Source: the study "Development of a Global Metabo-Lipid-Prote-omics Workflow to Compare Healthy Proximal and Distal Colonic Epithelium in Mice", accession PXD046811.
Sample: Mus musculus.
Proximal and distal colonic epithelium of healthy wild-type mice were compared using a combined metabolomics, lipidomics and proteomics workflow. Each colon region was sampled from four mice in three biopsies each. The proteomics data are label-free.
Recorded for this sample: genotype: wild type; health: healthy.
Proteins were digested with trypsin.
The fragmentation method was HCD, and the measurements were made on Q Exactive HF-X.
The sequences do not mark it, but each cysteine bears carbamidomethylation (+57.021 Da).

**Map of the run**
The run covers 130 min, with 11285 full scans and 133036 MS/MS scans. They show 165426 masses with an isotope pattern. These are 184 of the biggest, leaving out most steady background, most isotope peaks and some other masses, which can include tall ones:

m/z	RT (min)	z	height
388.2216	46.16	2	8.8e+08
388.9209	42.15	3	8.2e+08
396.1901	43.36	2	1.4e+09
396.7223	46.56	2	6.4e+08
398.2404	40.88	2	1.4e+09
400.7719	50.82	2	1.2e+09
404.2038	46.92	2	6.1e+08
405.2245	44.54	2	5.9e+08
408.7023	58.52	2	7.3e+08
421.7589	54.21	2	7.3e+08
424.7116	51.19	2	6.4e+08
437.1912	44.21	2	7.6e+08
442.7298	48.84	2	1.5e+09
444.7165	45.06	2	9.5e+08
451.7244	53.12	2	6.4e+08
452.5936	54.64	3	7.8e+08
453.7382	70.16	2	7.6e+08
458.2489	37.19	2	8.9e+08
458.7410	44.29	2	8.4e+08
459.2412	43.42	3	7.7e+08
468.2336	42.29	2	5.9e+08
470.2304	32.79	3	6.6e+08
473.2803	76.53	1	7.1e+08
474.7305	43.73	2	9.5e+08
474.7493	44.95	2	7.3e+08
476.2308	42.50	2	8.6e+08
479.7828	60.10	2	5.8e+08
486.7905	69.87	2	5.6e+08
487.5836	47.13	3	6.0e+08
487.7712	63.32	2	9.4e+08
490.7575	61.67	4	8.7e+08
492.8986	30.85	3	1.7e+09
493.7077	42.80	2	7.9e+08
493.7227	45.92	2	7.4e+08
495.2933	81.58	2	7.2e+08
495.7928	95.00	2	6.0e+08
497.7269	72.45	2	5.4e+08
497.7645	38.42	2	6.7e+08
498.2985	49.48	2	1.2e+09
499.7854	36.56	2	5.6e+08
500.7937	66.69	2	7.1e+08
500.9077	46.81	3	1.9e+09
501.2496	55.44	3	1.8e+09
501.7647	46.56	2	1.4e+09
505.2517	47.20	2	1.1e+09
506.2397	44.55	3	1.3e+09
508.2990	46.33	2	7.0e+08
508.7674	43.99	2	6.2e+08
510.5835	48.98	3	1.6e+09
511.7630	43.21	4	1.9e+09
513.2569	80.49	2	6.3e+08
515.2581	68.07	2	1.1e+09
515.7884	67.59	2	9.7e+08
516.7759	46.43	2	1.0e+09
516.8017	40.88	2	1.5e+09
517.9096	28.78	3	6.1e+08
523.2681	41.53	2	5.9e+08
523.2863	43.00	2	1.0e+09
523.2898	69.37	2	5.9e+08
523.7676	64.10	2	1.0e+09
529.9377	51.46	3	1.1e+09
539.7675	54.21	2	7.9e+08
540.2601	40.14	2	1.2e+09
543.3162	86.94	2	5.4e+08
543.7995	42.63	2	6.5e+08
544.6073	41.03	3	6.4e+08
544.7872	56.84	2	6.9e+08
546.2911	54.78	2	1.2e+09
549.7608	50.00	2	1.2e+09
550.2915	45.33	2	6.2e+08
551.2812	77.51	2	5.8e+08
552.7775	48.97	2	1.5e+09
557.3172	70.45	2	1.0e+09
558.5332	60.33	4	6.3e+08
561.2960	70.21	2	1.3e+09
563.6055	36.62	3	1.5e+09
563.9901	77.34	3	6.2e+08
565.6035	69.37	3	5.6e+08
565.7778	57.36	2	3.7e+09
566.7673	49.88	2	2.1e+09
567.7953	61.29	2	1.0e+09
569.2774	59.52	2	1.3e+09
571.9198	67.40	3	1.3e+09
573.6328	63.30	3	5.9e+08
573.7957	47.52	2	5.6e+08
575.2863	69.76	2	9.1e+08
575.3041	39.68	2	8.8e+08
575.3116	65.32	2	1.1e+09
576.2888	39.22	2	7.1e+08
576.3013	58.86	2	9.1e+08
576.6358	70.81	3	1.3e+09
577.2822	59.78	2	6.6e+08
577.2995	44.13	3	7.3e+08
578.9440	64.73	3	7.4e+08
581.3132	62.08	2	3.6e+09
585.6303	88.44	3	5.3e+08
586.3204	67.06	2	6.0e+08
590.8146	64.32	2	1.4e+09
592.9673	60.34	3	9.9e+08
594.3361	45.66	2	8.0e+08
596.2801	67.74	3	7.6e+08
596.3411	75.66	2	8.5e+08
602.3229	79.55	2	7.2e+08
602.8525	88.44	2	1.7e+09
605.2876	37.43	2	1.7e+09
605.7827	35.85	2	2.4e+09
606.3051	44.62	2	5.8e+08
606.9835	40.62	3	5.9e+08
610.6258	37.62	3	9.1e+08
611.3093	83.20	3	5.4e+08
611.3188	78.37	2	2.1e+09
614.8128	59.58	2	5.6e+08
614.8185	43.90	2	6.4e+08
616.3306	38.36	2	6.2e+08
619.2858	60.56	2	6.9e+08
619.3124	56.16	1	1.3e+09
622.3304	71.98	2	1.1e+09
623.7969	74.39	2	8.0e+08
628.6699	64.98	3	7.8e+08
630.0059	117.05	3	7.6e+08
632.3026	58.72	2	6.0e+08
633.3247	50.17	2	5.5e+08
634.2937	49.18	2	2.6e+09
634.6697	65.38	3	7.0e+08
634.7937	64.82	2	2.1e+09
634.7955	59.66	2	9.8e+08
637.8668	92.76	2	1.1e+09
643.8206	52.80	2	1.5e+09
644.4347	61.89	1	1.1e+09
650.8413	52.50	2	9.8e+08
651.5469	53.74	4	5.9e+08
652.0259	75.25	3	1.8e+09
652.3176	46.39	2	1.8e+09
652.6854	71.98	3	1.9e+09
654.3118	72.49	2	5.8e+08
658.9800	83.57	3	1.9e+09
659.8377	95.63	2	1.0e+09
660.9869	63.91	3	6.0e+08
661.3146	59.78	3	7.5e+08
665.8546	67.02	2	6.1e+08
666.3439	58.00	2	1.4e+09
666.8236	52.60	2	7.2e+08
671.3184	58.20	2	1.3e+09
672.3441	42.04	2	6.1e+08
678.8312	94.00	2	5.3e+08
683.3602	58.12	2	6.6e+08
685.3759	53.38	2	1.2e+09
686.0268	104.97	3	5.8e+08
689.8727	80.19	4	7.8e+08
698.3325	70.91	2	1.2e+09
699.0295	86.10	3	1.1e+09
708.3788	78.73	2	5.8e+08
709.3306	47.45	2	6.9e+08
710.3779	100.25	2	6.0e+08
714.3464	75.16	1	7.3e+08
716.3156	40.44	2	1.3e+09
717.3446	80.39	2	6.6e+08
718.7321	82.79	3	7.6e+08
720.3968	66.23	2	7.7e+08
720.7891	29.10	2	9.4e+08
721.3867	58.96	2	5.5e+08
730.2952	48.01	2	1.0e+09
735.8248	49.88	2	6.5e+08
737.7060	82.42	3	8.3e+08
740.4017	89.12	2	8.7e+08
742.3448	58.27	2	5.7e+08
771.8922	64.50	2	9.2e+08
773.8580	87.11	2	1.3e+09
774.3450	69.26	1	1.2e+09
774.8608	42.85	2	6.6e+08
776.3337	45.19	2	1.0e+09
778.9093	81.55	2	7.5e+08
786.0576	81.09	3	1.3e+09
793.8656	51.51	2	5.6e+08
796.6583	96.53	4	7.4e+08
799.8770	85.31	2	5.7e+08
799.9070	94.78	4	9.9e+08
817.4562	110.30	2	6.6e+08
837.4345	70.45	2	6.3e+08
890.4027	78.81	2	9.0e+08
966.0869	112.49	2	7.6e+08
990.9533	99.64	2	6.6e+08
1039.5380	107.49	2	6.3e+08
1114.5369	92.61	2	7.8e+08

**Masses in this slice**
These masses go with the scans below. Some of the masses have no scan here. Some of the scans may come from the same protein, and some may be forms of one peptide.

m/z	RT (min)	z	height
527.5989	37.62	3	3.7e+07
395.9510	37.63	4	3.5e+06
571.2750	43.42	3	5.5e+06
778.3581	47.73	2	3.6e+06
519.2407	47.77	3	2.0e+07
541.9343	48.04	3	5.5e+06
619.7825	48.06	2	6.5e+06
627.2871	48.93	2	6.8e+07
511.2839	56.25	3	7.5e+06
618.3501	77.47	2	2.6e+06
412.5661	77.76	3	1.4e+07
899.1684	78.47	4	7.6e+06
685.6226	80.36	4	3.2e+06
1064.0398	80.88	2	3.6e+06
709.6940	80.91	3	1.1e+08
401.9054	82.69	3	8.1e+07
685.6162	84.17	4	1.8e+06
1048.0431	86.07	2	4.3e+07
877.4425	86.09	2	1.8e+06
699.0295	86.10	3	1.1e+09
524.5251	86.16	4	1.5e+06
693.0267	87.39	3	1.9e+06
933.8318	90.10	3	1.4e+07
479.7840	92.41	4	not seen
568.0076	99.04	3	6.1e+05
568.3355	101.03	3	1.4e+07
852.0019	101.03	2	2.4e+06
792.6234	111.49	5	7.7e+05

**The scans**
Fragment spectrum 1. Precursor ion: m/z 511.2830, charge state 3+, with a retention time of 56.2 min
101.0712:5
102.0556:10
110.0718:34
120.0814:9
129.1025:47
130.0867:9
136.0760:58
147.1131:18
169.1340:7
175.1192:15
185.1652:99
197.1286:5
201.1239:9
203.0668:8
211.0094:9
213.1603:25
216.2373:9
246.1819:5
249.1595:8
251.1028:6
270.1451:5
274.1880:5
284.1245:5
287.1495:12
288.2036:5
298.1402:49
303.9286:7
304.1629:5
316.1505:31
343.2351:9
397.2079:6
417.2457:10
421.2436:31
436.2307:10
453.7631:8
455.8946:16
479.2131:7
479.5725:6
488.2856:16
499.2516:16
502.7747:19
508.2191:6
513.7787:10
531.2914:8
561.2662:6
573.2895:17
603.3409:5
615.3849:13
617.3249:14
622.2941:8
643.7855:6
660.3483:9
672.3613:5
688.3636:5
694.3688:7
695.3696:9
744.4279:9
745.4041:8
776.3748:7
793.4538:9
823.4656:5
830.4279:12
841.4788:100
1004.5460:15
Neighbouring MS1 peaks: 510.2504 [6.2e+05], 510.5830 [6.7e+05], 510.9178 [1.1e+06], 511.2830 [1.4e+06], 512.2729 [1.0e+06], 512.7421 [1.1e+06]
Marked peaks: 102.0556 = Imm-E, 129.1025 = y1-H2O, 130.0867 = y1-NH3, 136.0760 = Imm-Y, 147.1131 = y1, 169.1340 = int PV-CO, 185.1652 = a2, 197.1286 = int PV, 201.1239 = int SL, 203.0668 = int N[Deamidated]S, 213.1603 = b2, 246.1819 = y2, 284.1245 = int PEG, 298.1402 = int N[Deamidated]SL-H2O, 316.1505 = int N[Deamidated]SL, 343.2351 = y3, 397.2079 = b4-H2O, 421.2436 = y8^2, 479.2131 = int N[Deamidated]SLY, 499.2516 = int PEGSK, 502.7747 = y9^2, 615.3849 = y6, 660.3483 = y12^2, 744.4279 = y7, 823.4656 = y8-H2O, 841.4788 = y8, 1004.5460 = y9
Putative peptide: LVN[Deamidated]SLYPEGSKPVK (good, 95%)
Source protein: Transgelin (Tagln, P37804)

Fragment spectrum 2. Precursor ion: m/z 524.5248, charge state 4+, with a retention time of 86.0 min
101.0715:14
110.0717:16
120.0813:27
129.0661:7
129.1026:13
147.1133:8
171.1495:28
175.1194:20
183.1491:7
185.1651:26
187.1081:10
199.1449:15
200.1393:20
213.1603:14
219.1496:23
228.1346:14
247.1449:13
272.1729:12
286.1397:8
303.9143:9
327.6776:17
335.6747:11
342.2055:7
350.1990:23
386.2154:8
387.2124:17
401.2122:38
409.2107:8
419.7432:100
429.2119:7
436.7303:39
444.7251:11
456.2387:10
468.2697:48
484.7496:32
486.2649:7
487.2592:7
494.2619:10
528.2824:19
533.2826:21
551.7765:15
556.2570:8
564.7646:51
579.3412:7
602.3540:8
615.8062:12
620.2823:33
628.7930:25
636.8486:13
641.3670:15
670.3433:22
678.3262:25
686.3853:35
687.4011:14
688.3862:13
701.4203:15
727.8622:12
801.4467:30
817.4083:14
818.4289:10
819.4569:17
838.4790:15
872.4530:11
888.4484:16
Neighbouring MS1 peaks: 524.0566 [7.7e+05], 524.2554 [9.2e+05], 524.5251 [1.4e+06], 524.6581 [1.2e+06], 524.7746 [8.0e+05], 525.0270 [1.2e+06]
Marked peaks: 101.0715 = Imm-Q, 175.1194 = y1, 185.1651 = a2, 213.1603 = b2, 342.2055 = b3, 350.1990 = y6^2, 429.2119 = int EWI, 456.2387 = y8^2, 484.7496 = y9^2, 528.2824 = b4, 556.2570 = y10-NH3^2, 564.7646 = y10^2, 620.2823 = y11-NH3^2, 628.7930 = y11^2, 641.3670 = b5, 678.3262 = y12^2, 727.8622 = y13^2
Putative peptide: LVEWIVVQCGPDVGRPDR (firm, 99%)
Source protein: Transgelin (Tagln, P37804)

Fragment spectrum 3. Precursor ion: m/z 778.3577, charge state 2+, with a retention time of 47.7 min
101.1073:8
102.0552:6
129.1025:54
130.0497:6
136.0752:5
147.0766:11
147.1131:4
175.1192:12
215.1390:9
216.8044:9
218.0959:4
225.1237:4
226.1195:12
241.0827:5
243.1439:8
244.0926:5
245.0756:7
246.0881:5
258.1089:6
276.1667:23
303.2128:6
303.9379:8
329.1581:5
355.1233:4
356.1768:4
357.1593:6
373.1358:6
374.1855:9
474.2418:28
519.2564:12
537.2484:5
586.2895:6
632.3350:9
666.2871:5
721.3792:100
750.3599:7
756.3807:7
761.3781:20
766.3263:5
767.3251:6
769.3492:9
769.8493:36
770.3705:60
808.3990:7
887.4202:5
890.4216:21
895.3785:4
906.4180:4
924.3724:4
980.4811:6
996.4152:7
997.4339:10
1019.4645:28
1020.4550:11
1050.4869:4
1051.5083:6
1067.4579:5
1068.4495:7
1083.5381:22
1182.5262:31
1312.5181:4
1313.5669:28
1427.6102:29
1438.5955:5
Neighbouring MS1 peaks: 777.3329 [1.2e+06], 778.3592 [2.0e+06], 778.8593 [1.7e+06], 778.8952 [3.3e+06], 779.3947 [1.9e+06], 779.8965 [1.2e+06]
Marked peaks: 101.1073 = a1, 102.0552 = Imm-E, 136.0752 = Imm-Y, 175.1192 = y1, 226.1195 = b2-NH3, 243.1439 = b2, 276.1667 = y2, 356.1768 = b3-H2O, 357.1593 = b3-NH3, 374.1855 = b3, 519.2564 = y4, 537.2484 = b4, 632.3350 = y5, 666.2871 = b5, 761.3781 = y6, 769.3492 = p-H2O^2, 769.8493 = p-NH3^2, 890.4216 = y7, 924.3724 = b7, 1019.4645 = y8, 1182.5262 = y9, 1313.5669 = y10, 1427.6102 = y11
Putative peptide: KNMYEEEINETR (firm, 99%)
Source protein: Lamin-B1 (Lmnb1, P14733)

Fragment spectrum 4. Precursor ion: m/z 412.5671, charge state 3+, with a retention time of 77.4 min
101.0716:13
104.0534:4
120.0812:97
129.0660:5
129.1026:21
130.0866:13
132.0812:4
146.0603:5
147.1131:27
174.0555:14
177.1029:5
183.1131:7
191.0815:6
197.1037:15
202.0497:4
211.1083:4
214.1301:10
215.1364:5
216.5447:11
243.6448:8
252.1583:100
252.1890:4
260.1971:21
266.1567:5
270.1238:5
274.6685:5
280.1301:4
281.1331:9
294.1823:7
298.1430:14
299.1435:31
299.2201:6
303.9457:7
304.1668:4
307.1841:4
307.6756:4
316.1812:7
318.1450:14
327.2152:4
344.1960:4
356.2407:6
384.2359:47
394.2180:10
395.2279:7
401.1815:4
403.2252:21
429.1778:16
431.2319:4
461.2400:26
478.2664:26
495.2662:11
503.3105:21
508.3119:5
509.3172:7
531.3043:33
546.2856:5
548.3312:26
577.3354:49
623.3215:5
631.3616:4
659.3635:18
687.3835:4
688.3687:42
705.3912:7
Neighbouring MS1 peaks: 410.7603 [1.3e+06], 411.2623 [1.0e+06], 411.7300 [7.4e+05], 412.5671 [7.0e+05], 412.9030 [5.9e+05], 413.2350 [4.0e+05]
Marked peaks: 101.0716 = Imm-Q, 120.0812 = Imm-F, 129.1026 = y1-H2O, 130.0866 = y1-NH3, 147.1131 = y1, 197.1037 = b2-NH3, 214.1301 = b2, 260.1971 = y2, 266.1567 = b5^2, 299.2201 = a3, 318.1450 = int VW[Dioxidation], 327.2152 = b3, 356.2407 = a4, 384.2359 = b4, 431.2319 = int VW[Dioxidation]L, 461.2400 = y3-NH3, 478.2664 = y3, 503.3105 = a5, 531.3043 = b5, 577.3354 = y4, 659.3635 = b6, 688.3687 = y5-NH3, 705.3912 = y5
Putative peptide: GRLGFQVW[Dioxidation]LK (good, 90%)
Source protein: Transgelin (Tagln, P37804)

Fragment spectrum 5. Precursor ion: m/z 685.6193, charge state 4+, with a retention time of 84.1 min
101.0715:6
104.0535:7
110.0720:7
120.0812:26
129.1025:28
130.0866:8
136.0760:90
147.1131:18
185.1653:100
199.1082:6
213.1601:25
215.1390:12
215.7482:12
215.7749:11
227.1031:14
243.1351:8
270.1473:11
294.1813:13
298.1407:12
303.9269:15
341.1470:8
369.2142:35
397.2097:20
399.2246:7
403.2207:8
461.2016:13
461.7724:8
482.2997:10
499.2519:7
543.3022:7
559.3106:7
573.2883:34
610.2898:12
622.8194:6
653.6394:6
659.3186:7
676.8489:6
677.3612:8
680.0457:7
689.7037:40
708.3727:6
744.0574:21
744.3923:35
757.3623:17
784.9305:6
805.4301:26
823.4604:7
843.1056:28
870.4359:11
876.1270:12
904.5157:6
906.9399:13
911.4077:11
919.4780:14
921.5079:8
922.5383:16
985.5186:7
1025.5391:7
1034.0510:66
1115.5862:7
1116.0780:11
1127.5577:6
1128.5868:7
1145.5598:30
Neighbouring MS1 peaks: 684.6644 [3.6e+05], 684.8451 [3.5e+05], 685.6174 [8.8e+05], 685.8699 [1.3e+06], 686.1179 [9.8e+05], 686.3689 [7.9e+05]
Marked peaks: 104.0535 = Imm-M, 120.0812 = Imm-F, 129.1025 = y1-H2O, 130.0866 = y1-NH3, 136.0760 = Imm-Y, 147.1131 = y1, 185.1653 = a2, 199.1082 = int PE-CO, 213.1601 = b2, 227.1031 = int PE, 294.1813 = y2, 298.1407 = int N[Ammonia-loss]SL, 341.1470 = int PEN, 369.2142 = a4, 397.2097 = b4, 403.2207 = y7^2, 461.2016 = int N[Ammonia-loss]SLY, 499.2519 = int PEGSK, 573.2883 = y10^2, 622.8194 = y11^2, 659.3186 = int PPSMVF, 689.7037 = y19^3, 708.3727 = y6, 744.0574 = y20^3, 744.3923 = y20^3 M+1, 784.9305 = y14^2, 805.4301 = y7, 843.1056 = y23^3, 876.1270 = y24^3, 919.4780 = y8, 985.5186 = y18^2, 1025.5391 = y19-NH3^2, 1034.0510 = y19^2, 1115.5862 = y20^2, 1116.0780 = y20^2 M+1, 1127.5577 = y10-H2O, 1145.5598 = y10
Putative peptide: LVN[Ammonia-loss]SLYPEGSKPVKVPENPPSMVFK (fair, 75%)
Source protein: Transgelin (Tagln, P37804), if the peptide is right

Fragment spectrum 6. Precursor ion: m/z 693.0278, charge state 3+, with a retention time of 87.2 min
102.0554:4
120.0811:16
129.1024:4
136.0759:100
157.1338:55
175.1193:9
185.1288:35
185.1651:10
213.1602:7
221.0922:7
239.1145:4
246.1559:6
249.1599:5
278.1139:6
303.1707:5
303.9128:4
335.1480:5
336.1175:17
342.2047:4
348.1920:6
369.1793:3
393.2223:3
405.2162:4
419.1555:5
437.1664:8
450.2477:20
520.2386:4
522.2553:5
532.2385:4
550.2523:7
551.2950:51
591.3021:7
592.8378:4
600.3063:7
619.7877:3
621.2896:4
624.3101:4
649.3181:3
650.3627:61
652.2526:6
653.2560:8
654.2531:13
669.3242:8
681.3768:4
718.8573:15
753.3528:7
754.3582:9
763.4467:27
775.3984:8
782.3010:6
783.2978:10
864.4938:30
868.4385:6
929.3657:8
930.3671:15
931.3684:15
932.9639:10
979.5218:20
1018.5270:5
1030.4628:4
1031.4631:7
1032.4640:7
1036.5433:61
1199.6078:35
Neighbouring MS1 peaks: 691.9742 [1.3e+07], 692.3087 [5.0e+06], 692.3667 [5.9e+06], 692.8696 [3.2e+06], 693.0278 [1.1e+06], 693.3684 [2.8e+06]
Marked peaks: 102.0554 = Imm-E, 175.1193 = y1, 185.1651 = a2, 213.1602 = b2, 342.2047 = b3, 619.7877 = y11^2, 669.3242 = y12^2, 681.3768 = y6, 718.8573 = y13^2, 775.3984 = y14^2, 868.4385 = y15^2, 932.9639 = y16^2
Putative peptide: LVEWIVVQCGPDVGRPD[Dehydrated]R (speculative, 25%); or LVEWIVVQCGPD[Dehydrated]VGRPDR (speculative, 10%)
Localization is not certain.
Source protein: Transgelin (Tagln, P37804), if the peptide is right

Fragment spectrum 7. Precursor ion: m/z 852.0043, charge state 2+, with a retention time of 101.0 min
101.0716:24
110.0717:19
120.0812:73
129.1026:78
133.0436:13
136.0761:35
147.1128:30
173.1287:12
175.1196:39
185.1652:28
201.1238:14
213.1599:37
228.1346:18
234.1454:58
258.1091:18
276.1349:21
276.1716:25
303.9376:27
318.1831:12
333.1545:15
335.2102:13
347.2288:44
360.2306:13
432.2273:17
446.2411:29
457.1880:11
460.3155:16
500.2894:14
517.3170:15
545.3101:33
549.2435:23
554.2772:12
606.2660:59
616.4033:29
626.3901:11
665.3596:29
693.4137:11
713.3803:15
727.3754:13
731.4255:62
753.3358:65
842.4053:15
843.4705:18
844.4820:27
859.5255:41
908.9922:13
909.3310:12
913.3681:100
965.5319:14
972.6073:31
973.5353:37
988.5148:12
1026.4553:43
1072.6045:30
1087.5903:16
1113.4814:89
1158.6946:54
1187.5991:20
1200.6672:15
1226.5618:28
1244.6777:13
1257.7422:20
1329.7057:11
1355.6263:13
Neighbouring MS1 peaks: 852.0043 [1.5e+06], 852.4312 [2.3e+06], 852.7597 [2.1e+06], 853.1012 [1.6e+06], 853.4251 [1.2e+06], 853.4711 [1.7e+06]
Marked peaks: 101.0716 = Imm-Q, 120.0812 = Imm-F, 129.1026 = y1-H2O, 147.1128 = y1, 234.1454 = y2, 318.1831 = b3, 333.1545 = int GFQ, 347.2288 = y3, 432.2273 = int GFQV, 446.2411 = b4, 460.3155 = y4, 517.3170 = a5, 545.3101 = b5, 616.4033 = y6, 693.4137 = y12^2, 713.3803 = b6-H2O, 731.4255 = y7, 844.4820 = b7, 859.5255 = y8, 972.6073 = y9, 1087.5903 = b9, 1158.6946 = y10, 1257.7422 = y11
Putative peptide: LGFQVWLKN[Deamidated]GVILSK (firm, 99%)
Source protein: Transgelin (Tagln, P37804)

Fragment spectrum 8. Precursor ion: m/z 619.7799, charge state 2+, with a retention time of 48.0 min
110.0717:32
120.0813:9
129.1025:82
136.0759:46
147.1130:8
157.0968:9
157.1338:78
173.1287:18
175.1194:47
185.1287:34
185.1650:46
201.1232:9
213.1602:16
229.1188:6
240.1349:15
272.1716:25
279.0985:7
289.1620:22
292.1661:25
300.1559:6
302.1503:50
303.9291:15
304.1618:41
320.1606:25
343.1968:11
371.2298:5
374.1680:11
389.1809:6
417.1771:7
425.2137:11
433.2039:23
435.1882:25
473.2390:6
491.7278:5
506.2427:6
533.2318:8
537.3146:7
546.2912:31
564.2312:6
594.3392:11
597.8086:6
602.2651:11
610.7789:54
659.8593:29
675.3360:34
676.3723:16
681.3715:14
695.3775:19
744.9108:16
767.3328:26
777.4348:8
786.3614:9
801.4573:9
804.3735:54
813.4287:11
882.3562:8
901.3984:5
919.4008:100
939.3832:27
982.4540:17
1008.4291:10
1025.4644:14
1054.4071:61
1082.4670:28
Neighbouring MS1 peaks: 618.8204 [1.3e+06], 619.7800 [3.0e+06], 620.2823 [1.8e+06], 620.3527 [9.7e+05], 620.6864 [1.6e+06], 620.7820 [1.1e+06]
Marked peaks: 129.1025 = a1, 136.0759 = Imm-Y, 157.0968 = b1, 175.1194 = y1, 279.0985 = int YD, 292.1661 = a2, 302.1503 = b2-H2O, 304.1618 = y2, 320.1606 = b2, 417.1771 = b3-H2O, 433.2039 = y3, 435.1882 = b3, 546.2912 = y4, 564.2312 = b4, 610.7789 = p-H2O^2, 675.3360 = y5, 786.3614 = y6-H2O, 804.3735 = y6, 901.3984 = y7-H2O, 919.4008 = y7, 1082.4670 = y8
Putative peptide: [Formyl]-KYDEELEER (good, 90%)
Source protein: Transgelin (Tagln, P37804)

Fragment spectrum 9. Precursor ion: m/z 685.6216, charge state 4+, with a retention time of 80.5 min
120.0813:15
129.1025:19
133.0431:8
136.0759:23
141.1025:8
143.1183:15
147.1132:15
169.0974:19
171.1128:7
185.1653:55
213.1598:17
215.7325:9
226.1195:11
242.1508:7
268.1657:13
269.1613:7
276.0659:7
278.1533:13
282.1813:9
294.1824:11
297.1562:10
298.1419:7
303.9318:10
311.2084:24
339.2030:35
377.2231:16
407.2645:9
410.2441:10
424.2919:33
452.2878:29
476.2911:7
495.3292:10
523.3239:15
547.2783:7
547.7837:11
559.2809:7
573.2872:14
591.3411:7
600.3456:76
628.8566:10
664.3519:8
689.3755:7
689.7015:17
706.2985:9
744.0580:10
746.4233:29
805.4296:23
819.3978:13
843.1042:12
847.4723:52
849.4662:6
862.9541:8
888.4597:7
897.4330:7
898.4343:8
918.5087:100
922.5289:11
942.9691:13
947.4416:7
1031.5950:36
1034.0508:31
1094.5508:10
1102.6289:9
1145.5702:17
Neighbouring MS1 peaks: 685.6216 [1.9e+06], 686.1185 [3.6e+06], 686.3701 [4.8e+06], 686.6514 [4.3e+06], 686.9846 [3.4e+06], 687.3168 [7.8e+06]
Marked peaks: 120.0813 = Imm-F, 129.1025 = y1-H2O, 136.0759 = Imm-Y, 147.1132 = y1, 185.1653 = a2, 213.1598 = b2, 282.1813 = a3, 294.1824 = y2, 297.1562 = y5-H2O^2, 298.1419 = int N[Ammonia-loss]SL, 424.2919 = int PVKV, 573.2872 = y10^2, 689.7015 = y19^3, 744.0580 = y20^3, 805.4296 = y7, 843.1042 = y23^3, 1034.0508 = y19^2, 1145.5702 = y10
Putative peptide: LVN[Ammonia-loss]SLYPEGSKPVKVPENPPSMVFK (speculative, 35%)
Source protein: Transgelin (Tagln, P37804), if the peptide is right

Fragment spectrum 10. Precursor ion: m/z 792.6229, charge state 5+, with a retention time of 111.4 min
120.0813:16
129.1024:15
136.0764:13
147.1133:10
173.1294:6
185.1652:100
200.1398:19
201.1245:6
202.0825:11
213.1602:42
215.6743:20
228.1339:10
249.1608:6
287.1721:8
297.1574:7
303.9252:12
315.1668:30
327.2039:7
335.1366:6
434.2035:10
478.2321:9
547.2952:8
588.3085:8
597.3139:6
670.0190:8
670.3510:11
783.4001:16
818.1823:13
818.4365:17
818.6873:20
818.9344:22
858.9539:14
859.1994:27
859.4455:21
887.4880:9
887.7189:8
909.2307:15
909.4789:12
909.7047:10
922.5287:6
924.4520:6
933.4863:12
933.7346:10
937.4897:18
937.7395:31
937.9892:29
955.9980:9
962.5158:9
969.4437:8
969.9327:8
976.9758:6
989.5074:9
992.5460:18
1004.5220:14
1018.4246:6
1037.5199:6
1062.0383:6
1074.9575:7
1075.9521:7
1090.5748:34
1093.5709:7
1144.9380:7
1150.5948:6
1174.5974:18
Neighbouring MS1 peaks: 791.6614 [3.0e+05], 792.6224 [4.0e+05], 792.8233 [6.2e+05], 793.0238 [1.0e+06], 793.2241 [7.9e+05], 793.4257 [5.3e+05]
Marked peaks: 120.0813 = Imm-F, 129.1024 = y1-H2O, 136.0764 = Imm-Y, 147.1133 = y1, 185.1652 = a2, 213.1602 = b2, 297.1574 = int NSL-H2O, 315.1668 = int NSL, 327.2039 = b3, 478.2321 = int NSLY, 547.2952 = y9^2, 670.0190 = y17^3, 670.3510 = y17^3 M+1, 783.4001 = y20^3, 955.9980 = y16^2, 1004.5220 = y17^2, 1090.5748 = y29^3, 1093.5709 = y9, 1144.9380 = y30^3, 1174.5974 = y20^2
Putative peptide: LVNSLYPEGSKPVKVPENPPSMVFKQMEQVAQFLK (good, 90%)
Source protein: Transgelin (Tagln, P37804)

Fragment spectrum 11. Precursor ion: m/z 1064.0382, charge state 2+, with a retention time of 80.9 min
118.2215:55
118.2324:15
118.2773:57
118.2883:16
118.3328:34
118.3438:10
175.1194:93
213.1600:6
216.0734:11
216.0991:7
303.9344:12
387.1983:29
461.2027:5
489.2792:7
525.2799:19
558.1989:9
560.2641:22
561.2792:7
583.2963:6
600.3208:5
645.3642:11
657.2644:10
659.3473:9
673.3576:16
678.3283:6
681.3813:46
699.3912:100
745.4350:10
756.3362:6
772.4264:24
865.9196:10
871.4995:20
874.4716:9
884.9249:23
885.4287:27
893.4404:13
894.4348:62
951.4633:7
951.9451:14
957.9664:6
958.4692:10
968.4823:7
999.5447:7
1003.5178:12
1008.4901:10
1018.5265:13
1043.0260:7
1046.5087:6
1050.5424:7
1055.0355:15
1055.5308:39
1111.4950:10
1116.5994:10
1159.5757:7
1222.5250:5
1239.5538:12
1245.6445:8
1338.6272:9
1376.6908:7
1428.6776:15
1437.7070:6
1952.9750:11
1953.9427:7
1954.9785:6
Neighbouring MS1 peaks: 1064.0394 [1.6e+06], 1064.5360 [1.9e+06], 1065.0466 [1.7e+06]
Compared with scan 2, this peptide measures about 31.99 Da heavier. Recurring here: that scan's b2, y1 and y12^2. Moved by the same mass: that scan's b4 to 560.2641, b5 to 673.3576.
Marked peaks: 175.1194 = y1, 213.1600 = b2, 387.1983 = y3, 461.2027 = int EW[Dioxidation]I, 525.2799 = int PDVGR, 560.2641 = b4, 583.2963 = y5-NH3, 600.3208 = y5, 645.3642 = a5, 673.3576 = b5, 678.3283 = y12^2, 681.3813 = y6-H2O, 699.3912 = y6, 772.4264 = b6, 871.4995 = b7, 884.9249 = y15-NH3^2, 885.4287 = y15-NH3^2 M+1, 893.4404 = y15^2, 894.4348 = y8-NH3, 951.4633 = y9-NH3, 957.9664 = y16^2, 958.4692 = y16^2 M+1, 968.4823 = y9, 999.5447 = b8, 1055.0355 = p-H2O^2, 1055.5308 = p-NH3^2, 1111.4950 = y10-NH3, 1159.5757 = b9, 1239.5538 = y11-NH3, 1338.6272 = y12-NH3, 1428.6776 = b12, 1437.7070 = y13-NH3, 1952.9750 = b17
Putative peptide: LVEW[Dioxidation]IVVQCGPDVGRPDR (good, 90%)
Source protein: Transgelin (Tagln, P37804)

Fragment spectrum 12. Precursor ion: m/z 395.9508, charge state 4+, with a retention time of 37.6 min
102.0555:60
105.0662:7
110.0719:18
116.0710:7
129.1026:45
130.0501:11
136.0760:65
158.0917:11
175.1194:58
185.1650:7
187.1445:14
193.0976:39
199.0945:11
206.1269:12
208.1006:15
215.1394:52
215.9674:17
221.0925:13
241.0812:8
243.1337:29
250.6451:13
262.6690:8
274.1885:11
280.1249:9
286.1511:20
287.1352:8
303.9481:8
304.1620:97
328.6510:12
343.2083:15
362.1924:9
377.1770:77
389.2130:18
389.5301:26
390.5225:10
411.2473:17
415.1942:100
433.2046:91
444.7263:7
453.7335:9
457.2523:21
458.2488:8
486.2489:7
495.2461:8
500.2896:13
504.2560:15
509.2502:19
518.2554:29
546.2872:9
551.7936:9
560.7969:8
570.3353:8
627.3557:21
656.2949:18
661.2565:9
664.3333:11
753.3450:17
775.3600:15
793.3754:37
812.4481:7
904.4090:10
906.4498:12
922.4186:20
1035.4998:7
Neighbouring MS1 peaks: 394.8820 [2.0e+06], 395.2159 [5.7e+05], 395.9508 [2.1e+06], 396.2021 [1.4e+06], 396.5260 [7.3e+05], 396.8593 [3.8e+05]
Compared with scan 8, the neutral mass is about 342.23 Da heavier. Shared peaks include that scan's y1, y2, y3 and y4. Shifted by that mass: that scan's b4 to 906.4498 (b7 here).
Marked peaks: 102.0555 = Imm-E, 136.0760 = Imm-Y, 158.0917 = y1-NH3, 175.1194 = y1, 208.1006 = y3-H2O^2, 215.1394 = a2, 243.1337 = b2, 286.1511 = y2-H2O, 287.1352 = y2-NH3, 304.1620 = y2, 389.2130 = b6^2, 415.1942 = y3-H2O, 433.2046 = y3, 444.7263 = b7-H2O^2, 453.7335 = b7^2, 509.2502 = b8-H2O^2, 518.2554 = b8^2, 546.2872 = y4, 906.4498 = b7, 1035.4998 = b8
Putative peptide: IEKKYDEELEER (firm, 99%)
Source protein: Transgelin (Tagln, P37804)

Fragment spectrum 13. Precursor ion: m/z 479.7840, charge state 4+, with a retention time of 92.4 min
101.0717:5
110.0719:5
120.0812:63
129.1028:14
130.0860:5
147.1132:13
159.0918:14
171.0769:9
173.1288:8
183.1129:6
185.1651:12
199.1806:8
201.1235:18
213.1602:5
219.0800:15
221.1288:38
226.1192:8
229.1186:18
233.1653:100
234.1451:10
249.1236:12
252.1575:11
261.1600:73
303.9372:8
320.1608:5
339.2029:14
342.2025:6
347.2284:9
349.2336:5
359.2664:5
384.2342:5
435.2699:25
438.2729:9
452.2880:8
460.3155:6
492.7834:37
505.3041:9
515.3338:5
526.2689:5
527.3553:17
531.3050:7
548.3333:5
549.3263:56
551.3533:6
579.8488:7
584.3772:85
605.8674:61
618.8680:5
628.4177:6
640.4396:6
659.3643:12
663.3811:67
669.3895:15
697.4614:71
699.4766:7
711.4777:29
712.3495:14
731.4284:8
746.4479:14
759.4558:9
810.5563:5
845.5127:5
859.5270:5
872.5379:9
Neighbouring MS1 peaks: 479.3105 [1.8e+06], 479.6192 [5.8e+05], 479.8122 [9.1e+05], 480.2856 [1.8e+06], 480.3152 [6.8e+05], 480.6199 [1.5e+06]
Against scan 7, this peptide measures about 213.11 Da heavier. Shared peaks include that scan's y1, y2, y3, y4, y7 and y8. Moved by the same mass: scan 7's b3 to 531.3050 (b5 here), b4 to 659.3643 (b6 here).
Marked peaks: 101.0717 = Imm-Q, 120.0812 = Imm-F, 129.1028 = y1-H2O, 130.0860 = y1-NH3, 147.1132 = y1, 159.0918 = Imm-W, 234.1451 = y2, 347.2284 = y3, 384.2342 = b4, 460.3155 = y4, 531.3050 = b5, 579.8488 = y10^2, 659.3643 = b6, 731.4284 = y7, 859.5270 = y8
Putative peptide: GRLGFQVWLKN[Deamidated]GVILSK (good, 85%)
Source protein: Transgelin (Tagln, P37804)

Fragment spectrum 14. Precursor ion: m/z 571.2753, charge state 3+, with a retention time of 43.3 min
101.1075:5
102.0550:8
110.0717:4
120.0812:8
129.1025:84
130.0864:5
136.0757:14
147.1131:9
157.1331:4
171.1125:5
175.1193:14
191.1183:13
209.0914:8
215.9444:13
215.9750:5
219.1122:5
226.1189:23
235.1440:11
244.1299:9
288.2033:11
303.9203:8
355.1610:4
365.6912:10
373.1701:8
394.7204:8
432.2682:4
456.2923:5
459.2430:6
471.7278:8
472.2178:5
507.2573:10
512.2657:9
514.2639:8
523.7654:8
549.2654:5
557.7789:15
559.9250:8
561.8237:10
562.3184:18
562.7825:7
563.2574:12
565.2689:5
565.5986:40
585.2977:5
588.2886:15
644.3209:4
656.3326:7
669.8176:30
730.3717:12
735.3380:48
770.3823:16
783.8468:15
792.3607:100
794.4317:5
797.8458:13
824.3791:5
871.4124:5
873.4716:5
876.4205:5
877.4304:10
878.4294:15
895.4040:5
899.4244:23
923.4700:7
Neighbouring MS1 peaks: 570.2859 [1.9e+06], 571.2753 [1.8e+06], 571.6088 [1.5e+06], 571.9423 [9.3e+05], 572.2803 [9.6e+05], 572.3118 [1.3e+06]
Marked peaks: 101.1075 = a1, 102.0550 = Imm-E, 136.0757 = Imm-Y, 175.1193 = y1, 226.1189 = b2-NH3, 394.7204 = y6^2, 432.2682 = y3, 459.2430 = y7^2, 523.7654 = y8^2, 565.2689 = p-H2O^3, 565.5986 = p-NH3^3, 588.2886 = y9^2, 669.8176 = y10^2, 735.3380 = y11^2, 783.8468 = y12-NH3^2, 792.3607 = y12^2
Putative peptide: KNMYEEEINETRR (firm, 99%)
Source protein: Lamin-B1 (Lmnb1, P14733)

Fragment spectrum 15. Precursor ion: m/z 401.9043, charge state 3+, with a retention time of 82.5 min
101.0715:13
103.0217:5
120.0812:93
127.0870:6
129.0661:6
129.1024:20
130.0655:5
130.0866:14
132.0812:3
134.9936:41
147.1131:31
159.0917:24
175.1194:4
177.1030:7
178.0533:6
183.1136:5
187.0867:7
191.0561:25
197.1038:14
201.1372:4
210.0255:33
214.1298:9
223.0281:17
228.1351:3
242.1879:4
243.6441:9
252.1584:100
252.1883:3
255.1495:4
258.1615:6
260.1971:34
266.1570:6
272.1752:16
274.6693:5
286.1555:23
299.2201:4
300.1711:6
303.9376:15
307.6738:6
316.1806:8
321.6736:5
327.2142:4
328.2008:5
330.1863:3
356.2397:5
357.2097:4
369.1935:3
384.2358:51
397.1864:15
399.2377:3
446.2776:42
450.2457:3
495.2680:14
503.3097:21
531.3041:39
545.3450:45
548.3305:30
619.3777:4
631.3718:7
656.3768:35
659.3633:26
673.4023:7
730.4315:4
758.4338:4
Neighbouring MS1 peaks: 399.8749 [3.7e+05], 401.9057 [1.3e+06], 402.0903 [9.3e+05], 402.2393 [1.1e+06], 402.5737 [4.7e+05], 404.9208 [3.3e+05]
Compared with scan 4, this peptide measures about 31.99 Da lighter. Shared peaks include scan 4's b2, b3, b4, b5, b5^2, b6, y1 and y2. Shifted by that mass: scan 4's y3 to 446.2776, y4 to 545.3450, y5 to 673.4023.
Marked peaks: 101.0715 = Imm-Q, 120.0812 = Imm-F, 129.1024 = y1-H2O, 130.0866 = y1-NH3, 147.1131 = y1, 159.0917 = Imm-W, 197.1038 = b2-NH3, 214.1298 = b2, 228.1351 = int QV, 242.1879 = y2-H2O, 258.1615 = int VW-CO, 260.1971 = y2, 266.1570 = b5^2, 272.1752 = int WL-CO, 286.1555 = int VW, 299.2201 = a3, 300.1711 = int WL, 321.6736 = b6-NH3^2, 327.2142 = b3, 330.1863 = b6^2, 356.2397 = a4, 384.2358 = b4, 399.2377 = int VWL, 446.2776 = y3, 503.3097 = a5, 531.3041 = b5, 545.3450 = y4, 631.3718 = a6, 656.3768 = y5-NH3, 659.3633 = b6, 673.4023 = y5, 730.4315 = a7, 758.4338 = b7
Putative peptide: GRLGFQVWLK (firm, 99%)
Source protein: Transgelin (Tagln, P37804)

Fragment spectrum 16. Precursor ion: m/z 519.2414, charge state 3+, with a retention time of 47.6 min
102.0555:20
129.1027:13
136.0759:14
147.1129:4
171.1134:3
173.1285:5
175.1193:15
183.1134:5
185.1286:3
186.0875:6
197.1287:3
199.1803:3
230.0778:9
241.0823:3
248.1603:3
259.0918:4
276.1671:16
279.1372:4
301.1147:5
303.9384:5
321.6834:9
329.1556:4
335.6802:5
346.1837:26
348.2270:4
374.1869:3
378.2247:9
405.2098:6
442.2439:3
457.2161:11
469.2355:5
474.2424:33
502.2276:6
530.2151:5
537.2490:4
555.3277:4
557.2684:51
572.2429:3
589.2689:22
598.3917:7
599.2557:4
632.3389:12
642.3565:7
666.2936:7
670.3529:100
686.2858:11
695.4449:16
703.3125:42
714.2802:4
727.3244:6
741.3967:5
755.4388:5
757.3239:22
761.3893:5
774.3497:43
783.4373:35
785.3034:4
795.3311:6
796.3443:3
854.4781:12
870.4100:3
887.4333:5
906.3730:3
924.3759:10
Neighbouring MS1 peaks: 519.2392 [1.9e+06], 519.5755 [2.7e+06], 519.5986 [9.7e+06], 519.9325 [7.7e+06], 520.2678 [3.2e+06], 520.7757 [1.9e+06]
The same neutral mass as scan 3, in a different charge state and at about the same time. The peaks in common include that scan's b3, b4, b5, b7, y1, y2 and y5.
Marked peaks: 102.0555 = Imm-E, 136.0759 = Imm-Y, 175.1193 = y1, 276.1671 = y2, 374.1869 = b3, 405.2098 = y3, 502.2276 = y4-NH3, 537.2490 = b4, 632.3389 = y5, 666.2936 = b5, 795.3311 = b6, 906.3730 = b7-H2O, 924.3759 = b7
Putative peptide: KNMYEEEINETR (good, 90%)
Source protein: Lamin-B1 (Lmnb1, P14733)

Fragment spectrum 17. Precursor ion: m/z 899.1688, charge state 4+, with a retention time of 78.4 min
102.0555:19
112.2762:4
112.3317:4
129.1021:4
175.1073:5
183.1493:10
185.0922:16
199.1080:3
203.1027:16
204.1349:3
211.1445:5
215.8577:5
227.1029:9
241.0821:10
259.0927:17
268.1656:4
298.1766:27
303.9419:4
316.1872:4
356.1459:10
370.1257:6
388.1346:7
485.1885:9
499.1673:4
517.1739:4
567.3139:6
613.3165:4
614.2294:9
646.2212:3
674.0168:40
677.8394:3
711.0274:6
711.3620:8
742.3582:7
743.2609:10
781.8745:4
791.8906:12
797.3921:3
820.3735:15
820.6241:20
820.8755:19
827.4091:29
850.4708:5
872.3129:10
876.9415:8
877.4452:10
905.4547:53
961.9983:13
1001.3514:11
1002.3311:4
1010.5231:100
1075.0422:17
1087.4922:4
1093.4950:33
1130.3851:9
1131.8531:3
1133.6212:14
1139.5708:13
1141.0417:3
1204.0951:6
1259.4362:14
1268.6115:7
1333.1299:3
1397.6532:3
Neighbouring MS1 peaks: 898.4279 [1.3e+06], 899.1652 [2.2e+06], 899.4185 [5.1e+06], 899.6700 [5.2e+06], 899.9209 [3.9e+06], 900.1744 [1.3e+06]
Marked peaks: 102.0555 = Imm-E, 175.1073 = a2, 183.1493 = int IP-CO, 185.0922 = b2-H2O, 199.1080 = int PE-CO, 203.1027 = b2, 211.1445 = int IP, 227.1029 = int PE, 241.0821 = int EE-H2O, 259.0927 = int EE, 268.1656 = int PIG, 298.1766 = b3-H2O, 316.1872 = b3, 356.1459 = int PEE, 370.1257 = int EEE-H2O, 388.1346 = int EEE, 485.1885 = int PEEE, 613.3165 = y10^2, 614.2294 = int PEEEE, 674.0168 = y18^3, 677.8394 = y11^2, 742.3582 = y12^2, 791.8906 = y13^2, 820.3735 = y28^4, 820.6241 = y28^4 M+1, 820.8755 = y28^4 M+2, 827.4091 = y14^2, 876.9415 = y15^2, 877.4452 = y15^2 M+1, 905.4547 = y16^2, 961.9983 = y17^2, 1010.5231 = y18^2, 1075.0422 = y19^2, 1093.4950 = y28^3, 1139.5708 = y20^2, 1204.0951 = y21^2, 1268.6115 = y22^2, 1333.1299 = y23^2, 1397.6532 = y24^2
Putative peptide: TTIPEEEEEEEEEPIGVAVEEERFHQQGAPR (firm, 99%)
Source protein: Lamin-B1 (Lmnb1, P14733)

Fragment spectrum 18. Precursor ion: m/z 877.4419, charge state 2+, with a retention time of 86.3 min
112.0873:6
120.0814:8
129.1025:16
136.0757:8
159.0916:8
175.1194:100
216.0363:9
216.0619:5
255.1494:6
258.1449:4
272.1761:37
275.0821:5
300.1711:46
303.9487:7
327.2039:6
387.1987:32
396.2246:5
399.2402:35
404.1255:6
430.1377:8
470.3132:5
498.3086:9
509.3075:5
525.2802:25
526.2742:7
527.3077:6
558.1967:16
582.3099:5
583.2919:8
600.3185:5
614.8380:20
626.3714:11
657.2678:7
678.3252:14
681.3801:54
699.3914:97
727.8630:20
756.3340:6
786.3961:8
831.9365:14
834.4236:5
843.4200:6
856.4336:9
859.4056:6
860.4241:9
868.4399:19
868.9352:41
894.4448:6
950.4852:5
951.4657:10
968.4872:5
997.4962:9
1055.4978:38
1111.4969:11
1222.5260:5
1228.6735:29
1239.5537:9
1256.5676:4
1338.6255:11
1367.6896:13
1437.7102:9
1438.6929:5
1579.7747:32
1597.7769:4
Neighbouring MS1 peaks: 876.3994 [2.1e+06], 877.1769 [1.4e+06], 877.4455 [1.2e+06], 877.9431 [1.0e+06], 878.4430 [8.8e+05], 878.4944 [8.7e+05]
Relative to scan 2, the neutral mass is about 341.20 Da lighter. The peaks in common include scan 2's y1, y12^2 and y13^2. Moved by the same mass: scan 2's b5 to 300.1711 (b2 here).
Marked peaks: 112.0873 = Imm-R-NH3, 159.0916 = Imm-W, 175.1194 = y1, 272.1761 = a2, 300.1711 = b2, 327.2039 = int VVQ, 387.1987 = y3, 399.2402 = b3, 430.1377 = int CGPD, 470.3132 = a4, 498.3086 = b4, 525.2802 = int PDVGR, 526.2742 = y4-NH3, 582.3099 = y5-H2O, 583.2919 = y5-NH3, 600.3185 = y5, 626.3714 = b5, 678.3252 = y12^2, 681.3801 = y6-H2O, 699.3914 = y6, 727.8630 = y13^2, 786.3961 = b6, 843.4200 = b7, 868.4399 = p-H2O^2, 868.9352 = p-NH3^2, 894.4448 = y8-NH3, 950.4852 = y9-H2O, 951.4657 = y9-NH3, 968.4872 = y9, 1055.4978 = b9, 1111.4969 = y10-NH3, 1239.5537 = y11-NH3, 1338.6255 = y12-NH3, 1367.6896 = b12, 1579.7747 = b14
Putative peptide: WIVVQCGPDVGRPDR (firm, 99%)
Source protein: Transgelin (Tagln, P37804)

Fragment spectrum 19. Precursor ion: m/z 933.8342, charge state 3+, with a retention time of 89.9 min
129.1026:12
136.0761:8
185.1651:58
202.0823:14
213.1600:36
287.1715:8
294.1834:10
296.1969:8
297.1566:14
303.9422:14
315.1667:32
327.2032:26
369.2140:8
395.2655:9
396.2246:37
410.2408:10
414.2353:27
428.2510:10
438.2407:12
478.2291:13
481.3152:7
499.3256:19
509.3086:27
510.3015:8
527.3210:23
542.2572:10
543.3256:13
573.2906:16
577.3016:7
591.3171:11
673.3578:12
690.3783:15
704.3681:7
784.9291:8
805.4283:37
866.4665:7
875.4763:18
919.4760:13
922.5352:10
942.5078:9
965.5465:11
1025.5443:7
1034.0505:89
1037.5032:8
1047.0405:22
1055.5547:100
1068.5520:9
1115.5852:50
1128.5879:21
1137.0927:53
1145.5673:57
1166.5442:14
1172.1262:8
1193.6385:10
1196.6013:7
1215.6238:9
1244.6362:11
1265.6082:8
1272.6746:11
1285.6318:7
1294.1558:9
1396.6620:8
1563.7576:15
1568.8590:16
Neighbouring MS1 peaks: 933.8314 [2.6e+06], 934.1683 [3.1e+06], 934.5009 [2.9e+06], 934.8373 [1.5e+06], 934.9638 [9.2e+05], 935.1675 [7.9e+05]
Marked peaks: 129.1026 = y1-H2O, 136.0761 = Imm-Y, 185.1651 = a2, 202.0823 = int NS, 213.1600 = b2, 294.1834 = y2, 297.1566 = y5-H2O^2, 315.1667 = int NSL, 327.2032 = b3, 396.2246 = b4-H2O, 414.2353 = b4, 478.2291 = int NSLY, 499.3256 = a5, 509.3086 = b5-H2O, 527.3210 = b5, 542.2572 = int PEGSK[Carbamyl], 573.2906 = y10^2, 673.3578 = b6-NH3, 690.3783 = b6, 784.9291 = y14^2, 805.4283 = y7, 919.4760 = y8, 942.5078 = y17^2, 1047.0405 = y19-NH3^2, 1055.5547 = y19^2, 1128.5879 = y20-NH3^2, 1137.0927 = y20^2, 1145.5673 = y10, 1193.6385 = y21^2, 1244.6362 = y11, 1294.1558 = y23^2, 1568.8590 = y14
Putative peptide: LVNSLYPEGSK[Carbamyl]PVKVPENPPSMVFK (good, 85%)
Source protein: Transgelin (Tagln, P37804)

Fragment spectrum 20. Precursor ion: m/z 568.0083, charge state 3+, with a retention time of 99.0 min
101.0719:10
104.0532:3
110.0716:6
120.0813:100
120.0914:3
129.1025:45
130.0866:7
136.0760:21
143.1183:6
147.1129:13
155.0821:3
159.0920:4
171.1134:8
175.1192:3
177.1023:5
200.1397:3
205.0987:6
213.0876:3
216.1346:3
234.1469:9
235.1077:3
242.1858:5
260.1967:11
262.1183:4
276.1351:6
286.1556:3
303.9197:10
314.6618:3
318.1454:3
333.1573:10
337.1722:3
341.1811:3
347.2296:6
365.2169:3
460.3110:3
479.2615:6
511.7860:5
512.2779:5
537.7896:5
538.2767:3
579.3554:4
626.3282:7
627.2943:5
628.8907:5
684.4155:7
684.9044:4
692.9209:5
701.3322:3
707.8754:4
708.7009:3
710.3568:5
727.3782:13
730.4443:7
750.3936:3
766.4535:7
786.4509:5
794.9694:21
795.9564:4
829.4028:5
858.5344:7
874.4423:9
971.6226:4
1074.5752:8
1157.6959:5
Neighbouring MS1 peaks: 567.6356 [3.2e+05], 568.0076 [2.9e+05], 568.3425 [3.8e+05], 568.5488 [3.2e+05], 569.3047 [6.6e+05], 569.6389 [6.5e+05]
Against scan 7, this peptide measures about 0.99 Da lighter. The peaks in common include that scan's y1, y2, y3 and y4. Shifted by that mass, divided by the ion's charge: scan 7's y7 to 730.4443, y8 to 858.5344, y9 to 971.6226, y10 to 1157.6959, y12^2 to 692.9209.
Marked peaks: 101.0719 = Imm-Q, 120.0813 = Imm-F, 129.1025 = y1-H2O, 130.0866 = y1-NH3, 143.1183 = a2, 147.1129 = y1, 159.0920 = Imm-W, 171.1134 = b2, 177.1023 = int GF-CO, 205.0987 = int GF, 216.1346 = y2-H2O, 234.1469 = y2, 242.1858 = int LK, 276.1351 = int FQ, 286.1556 = int VW, 333.1573 = int GFQ, 347.2296 = y3, 460.3110 = y4, 579.3554 = y10^2, 628.8907 = y11^2, 684.4155 = y12-NH3^2, 692.9209 = y12^2, 730.4443 = y7, 766.4535 = y13^2, 786.4509 = y14-NH3^2, 794.9694 = y14^2, 858.5344 = y8, 971.6226 = y9, 1157.6959 = y10
Putative peptide: LGFQVWLKNGVILSK (firm, 99%)
Source protein: Transgelin (Tagln, P37804)

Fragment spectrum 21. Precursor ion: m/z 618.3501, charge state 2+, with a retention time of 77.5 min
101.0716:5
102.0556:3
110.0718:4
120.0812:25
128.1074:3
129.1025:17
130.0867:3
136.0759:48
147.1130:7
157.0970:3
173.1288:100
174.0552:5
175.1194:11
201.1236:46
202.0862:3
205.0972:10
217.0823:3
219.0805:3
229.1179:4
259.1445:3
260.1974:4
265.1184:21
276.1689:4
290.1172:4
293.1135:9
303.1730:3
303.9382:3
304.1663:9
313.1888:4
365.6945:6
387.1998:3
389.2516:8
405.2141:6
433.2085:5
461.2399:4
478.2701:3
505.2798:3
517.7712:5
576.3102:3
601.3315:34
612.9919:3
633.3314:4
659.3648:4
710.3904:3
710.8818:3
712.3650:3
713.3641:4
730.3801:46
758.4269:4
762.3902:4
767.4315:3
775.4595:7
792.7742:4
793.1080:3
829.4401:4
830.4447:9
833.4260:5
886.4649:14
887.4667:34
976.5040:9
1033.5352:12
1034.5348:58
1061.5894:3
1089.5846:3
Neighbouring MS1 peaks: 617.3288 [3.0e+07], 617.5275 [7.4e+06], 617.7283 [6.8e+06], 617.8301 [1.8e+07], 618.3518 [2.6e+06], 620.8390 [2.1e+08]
Marked peaks: 101.0716 = Imm-Q, 120.0812 = Imm-F, 129.1025 = y1-H2O, 130.0867 = y1-NH3, 147.1130 = y1, 260.1974 = y2, 461.2399 = y3-NH3, 478.2701 = y3, 659.3648 = b6, 758.4269 = b7, 976.5040 = b8, 1061.5894 = a9, 1089.5846 = b9
Putative peptide: GRLGFQVW[Dioxidation]LK (tentative, 40%)
Source protein: Transgelin (Tagln, P37804), if the peptide is right

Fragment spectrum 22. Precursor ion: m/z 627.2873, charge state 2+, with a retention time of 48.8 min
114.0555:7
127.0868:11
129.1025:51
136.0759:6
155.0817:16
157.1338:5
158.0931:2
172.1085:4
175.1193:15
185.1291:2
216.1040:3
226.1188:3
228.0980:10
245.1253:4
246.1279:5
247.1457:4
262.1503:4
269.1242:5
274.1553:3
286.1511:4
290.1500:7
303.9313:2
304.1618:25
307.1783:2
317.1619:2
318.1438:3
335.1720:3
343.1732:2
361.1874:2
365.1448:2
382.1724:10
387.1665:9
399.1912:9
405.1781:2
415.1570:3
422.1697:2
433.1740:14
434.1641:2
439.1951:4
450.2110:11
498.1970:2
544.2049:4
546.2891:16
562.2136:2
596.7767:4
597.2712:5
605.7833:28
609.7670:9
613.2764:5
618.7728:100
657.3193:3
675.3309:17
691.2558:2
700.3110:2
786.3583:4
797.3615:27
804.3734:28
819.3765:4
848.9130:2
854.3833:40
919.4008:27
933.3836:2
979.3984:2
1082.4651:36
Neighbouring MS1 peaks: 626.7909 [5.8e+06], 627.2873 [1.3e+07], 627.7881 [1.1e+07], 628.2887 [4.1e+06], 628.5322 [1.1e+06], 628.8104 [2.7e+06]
Against scan 8, this peptide measures about 15.01 Da heavier. The peaks in common include scan 8's y1, y2, y4, y5, y6, y7 and y8. Moved by the same mass: that scan's b1 to 172.1085, b2 to 335.1720.
Marked peaks: 136.0759 = Imm-Y, 158.0931 = y1-NH3, 172.1085 = b1, 175.1193 = y1, 286.1511 = y2-H2O, 304.1618 = y2, 307.1783 = a2, 317.1619 = b2-H2O, 318.1438 = b2-NH3, 335.1720 = b2, 433.1740 = b3-NH3, 546.2891 = y4, 562.2136 = b4-NH3, 618.7728 = p-NH3^2, 657.3193 = y5-H2O, 675.3309 = y5, 691.2558 = b5-NH3, 786.3583 = y6-H2O, 804.3734 = y6, 919.4008 = y7, 933.3836 = b7-NH3, 1082.4651 = y8
Putative peptide: [Carbamyl]-KYDEELEER (good, 90%)
Source protein: Transgelin (Tagln, P37804)

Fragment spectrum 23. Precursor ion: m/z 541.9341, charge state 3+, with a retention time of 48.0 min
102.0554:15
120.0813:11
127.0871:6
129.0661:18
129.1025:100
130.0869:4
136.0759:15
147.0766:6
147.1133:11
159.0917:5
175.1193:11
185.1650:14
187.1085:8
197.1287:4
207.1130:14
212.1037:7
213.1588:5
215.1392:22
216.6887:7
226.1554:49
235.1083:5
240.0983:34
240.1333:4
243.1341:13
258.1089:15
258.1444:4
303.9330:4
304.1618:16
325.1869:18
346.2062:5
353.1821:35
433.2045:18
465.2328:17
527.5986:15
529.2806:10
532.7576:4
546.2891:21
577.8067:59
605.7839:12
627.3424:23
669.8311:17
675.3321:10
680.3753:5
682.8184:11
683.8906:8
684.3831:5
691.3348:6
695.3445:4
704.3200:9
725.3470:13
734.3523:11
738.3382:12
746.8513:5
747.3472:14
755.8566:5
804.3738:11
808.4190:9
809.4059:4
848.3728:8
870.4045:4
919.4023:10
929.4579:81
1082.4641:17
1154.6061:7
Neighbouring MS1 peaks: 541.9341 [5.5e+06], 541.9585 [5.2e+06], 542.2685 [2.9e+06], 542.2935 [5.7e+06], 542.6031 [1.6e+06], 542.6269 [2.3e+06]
Compared with scan 12, the neutral mass is about 43.01 Da heavier. Recurring here: scan 12's b2, y1, y2, y3 and y4.
Marked peaks: 102.0554 = Imm-E, 136.0759 = Imm-Y, 175.1193 = y1, 215.1392 = a2, 243.1341 = b2, 304.1618 = y2, 433.2045 = y3, 546.2891 = y4, 605.7839 = y9^2, 675.3321 = y5, 682.8184 = y10-NH3^2, 691.3348 = y10^2, 725.3470 = b11^2, 746.8513 = y11-H2O^2, 747.3472 = y11-NH3^2, 755.8566 = y11^2, 804.3738 = y6, 919.4023 = y7, 1082.4641 = y8
Putative peptide: IEK[Carbamyl]KYDEELEER (fair, 70%); or [Carbamyl]-IEKKYDEELEER (speculative, 15%)
Localization is not certain.
Source protein: Transgelin (Tagln, P37804)

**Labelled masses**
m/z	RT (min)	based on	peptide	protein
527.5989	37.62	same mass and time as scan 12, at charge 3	IEKKYDEELEER	Tagln
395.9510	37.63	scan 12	IEKKYDEELEER	Tagln
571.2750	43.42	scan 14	KNMYEEEINETRR	Lmnb1
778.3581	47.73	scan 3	KNMYEEEINETR	Lmnb1
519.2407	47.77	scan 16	KNMYEEEINETR	Lmnb1
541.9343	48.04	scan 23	IEK[Carbamyl]KYDEELEER (site uncertain)	Tagln
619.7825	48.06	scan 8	[Formyl]-KYDEELEER	Tagln
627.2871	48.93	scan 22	[Carbamyl]-KYDEELEER	Tagln
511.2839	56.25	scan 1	LVN[Deamidated]SLYPEGSKPVK	Tagln
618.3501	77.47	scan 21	GRLGFQVW[Dioxidation]LK (only a guess)	Tagln, if the peptide is right
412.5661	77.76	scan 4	GRLGFQVW[Dioxidation]LK	Tagln
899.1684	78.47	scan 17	TTIPEEEEEEEEEPIGVAVEEERFHQQGAPR	Lmnb1
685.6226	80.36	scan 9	LVN[Ammonia-loss]SLYPEGSKPVKVPENPPSMVFK (only a guess)	Tagln, if the peptide is right
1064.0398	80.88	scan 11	LVEW[Dioxidation]IVVQCGPDVGRPDR	Tagln
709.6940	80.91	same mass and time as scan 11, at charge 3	LVEW[Dioxidation]IVVQCGPDVGRPDR	Tagln
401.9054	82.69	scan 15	GRLGFQVWLK	Tagln
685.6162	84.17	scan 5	LVN[Ammonia-loss]SLYPEGSKPVKVPENPPSMVFK (uncertain)	Tagln, if the peptide is right
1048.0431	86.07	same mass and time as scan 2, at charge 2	LVEWIVVQCGPDVGRPDR	Tagln
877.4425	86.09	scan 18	WIVVQCGPDVGRPDR	Tagln
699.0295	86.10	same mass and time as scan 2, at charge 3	LVEWIVVQCGPDVGRPDR	Tagln
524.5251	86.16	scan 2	LVEWIVVQCGPDVGRPDR	Tagln
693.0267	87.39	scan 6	LVEWIVVQCGPDVGRPD[Dehydrated]R (only a guess)	Tagln, if the peptide is right
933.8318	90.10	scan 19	LVNSLYPEGSK[Carbamyl]PVKVPENPPSMVFK	Tagln
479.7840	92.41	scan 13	GRLGFQVWLKN[Deamidated]GVILSK	Tagln
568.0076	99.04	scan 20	LGFQVWLKNGVILSK	Tagln
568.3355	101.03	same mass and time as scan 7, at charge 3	LGFQVWLKN[Deamidated]GVILSK	Tagln
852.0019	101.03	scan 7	LGFQVWLKN[Deamidated]GVILSK	Tagln
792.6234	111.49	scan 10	LVNSLYPEGSKPVKVPENPPSMVFKQMEQVAQFLK	Tagln

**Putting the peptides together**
- Scans 1, 2, 4, 7, 8, 10, 11, 12, 13, 15, 18, 19, 20, 22 and 23: 10 peptides of Transgelin (Tagln, P37804). These scans cover residues 18-99 of its 201 residues. Scans 5, 6, 9 and 21 may belong here too.
- Scans 3, 14, 16 and 17: 3 peptides of Lamin-B1 (Lmnb1, P14733). These scans cover residues 210-222 and 549-579 of its 588 residues.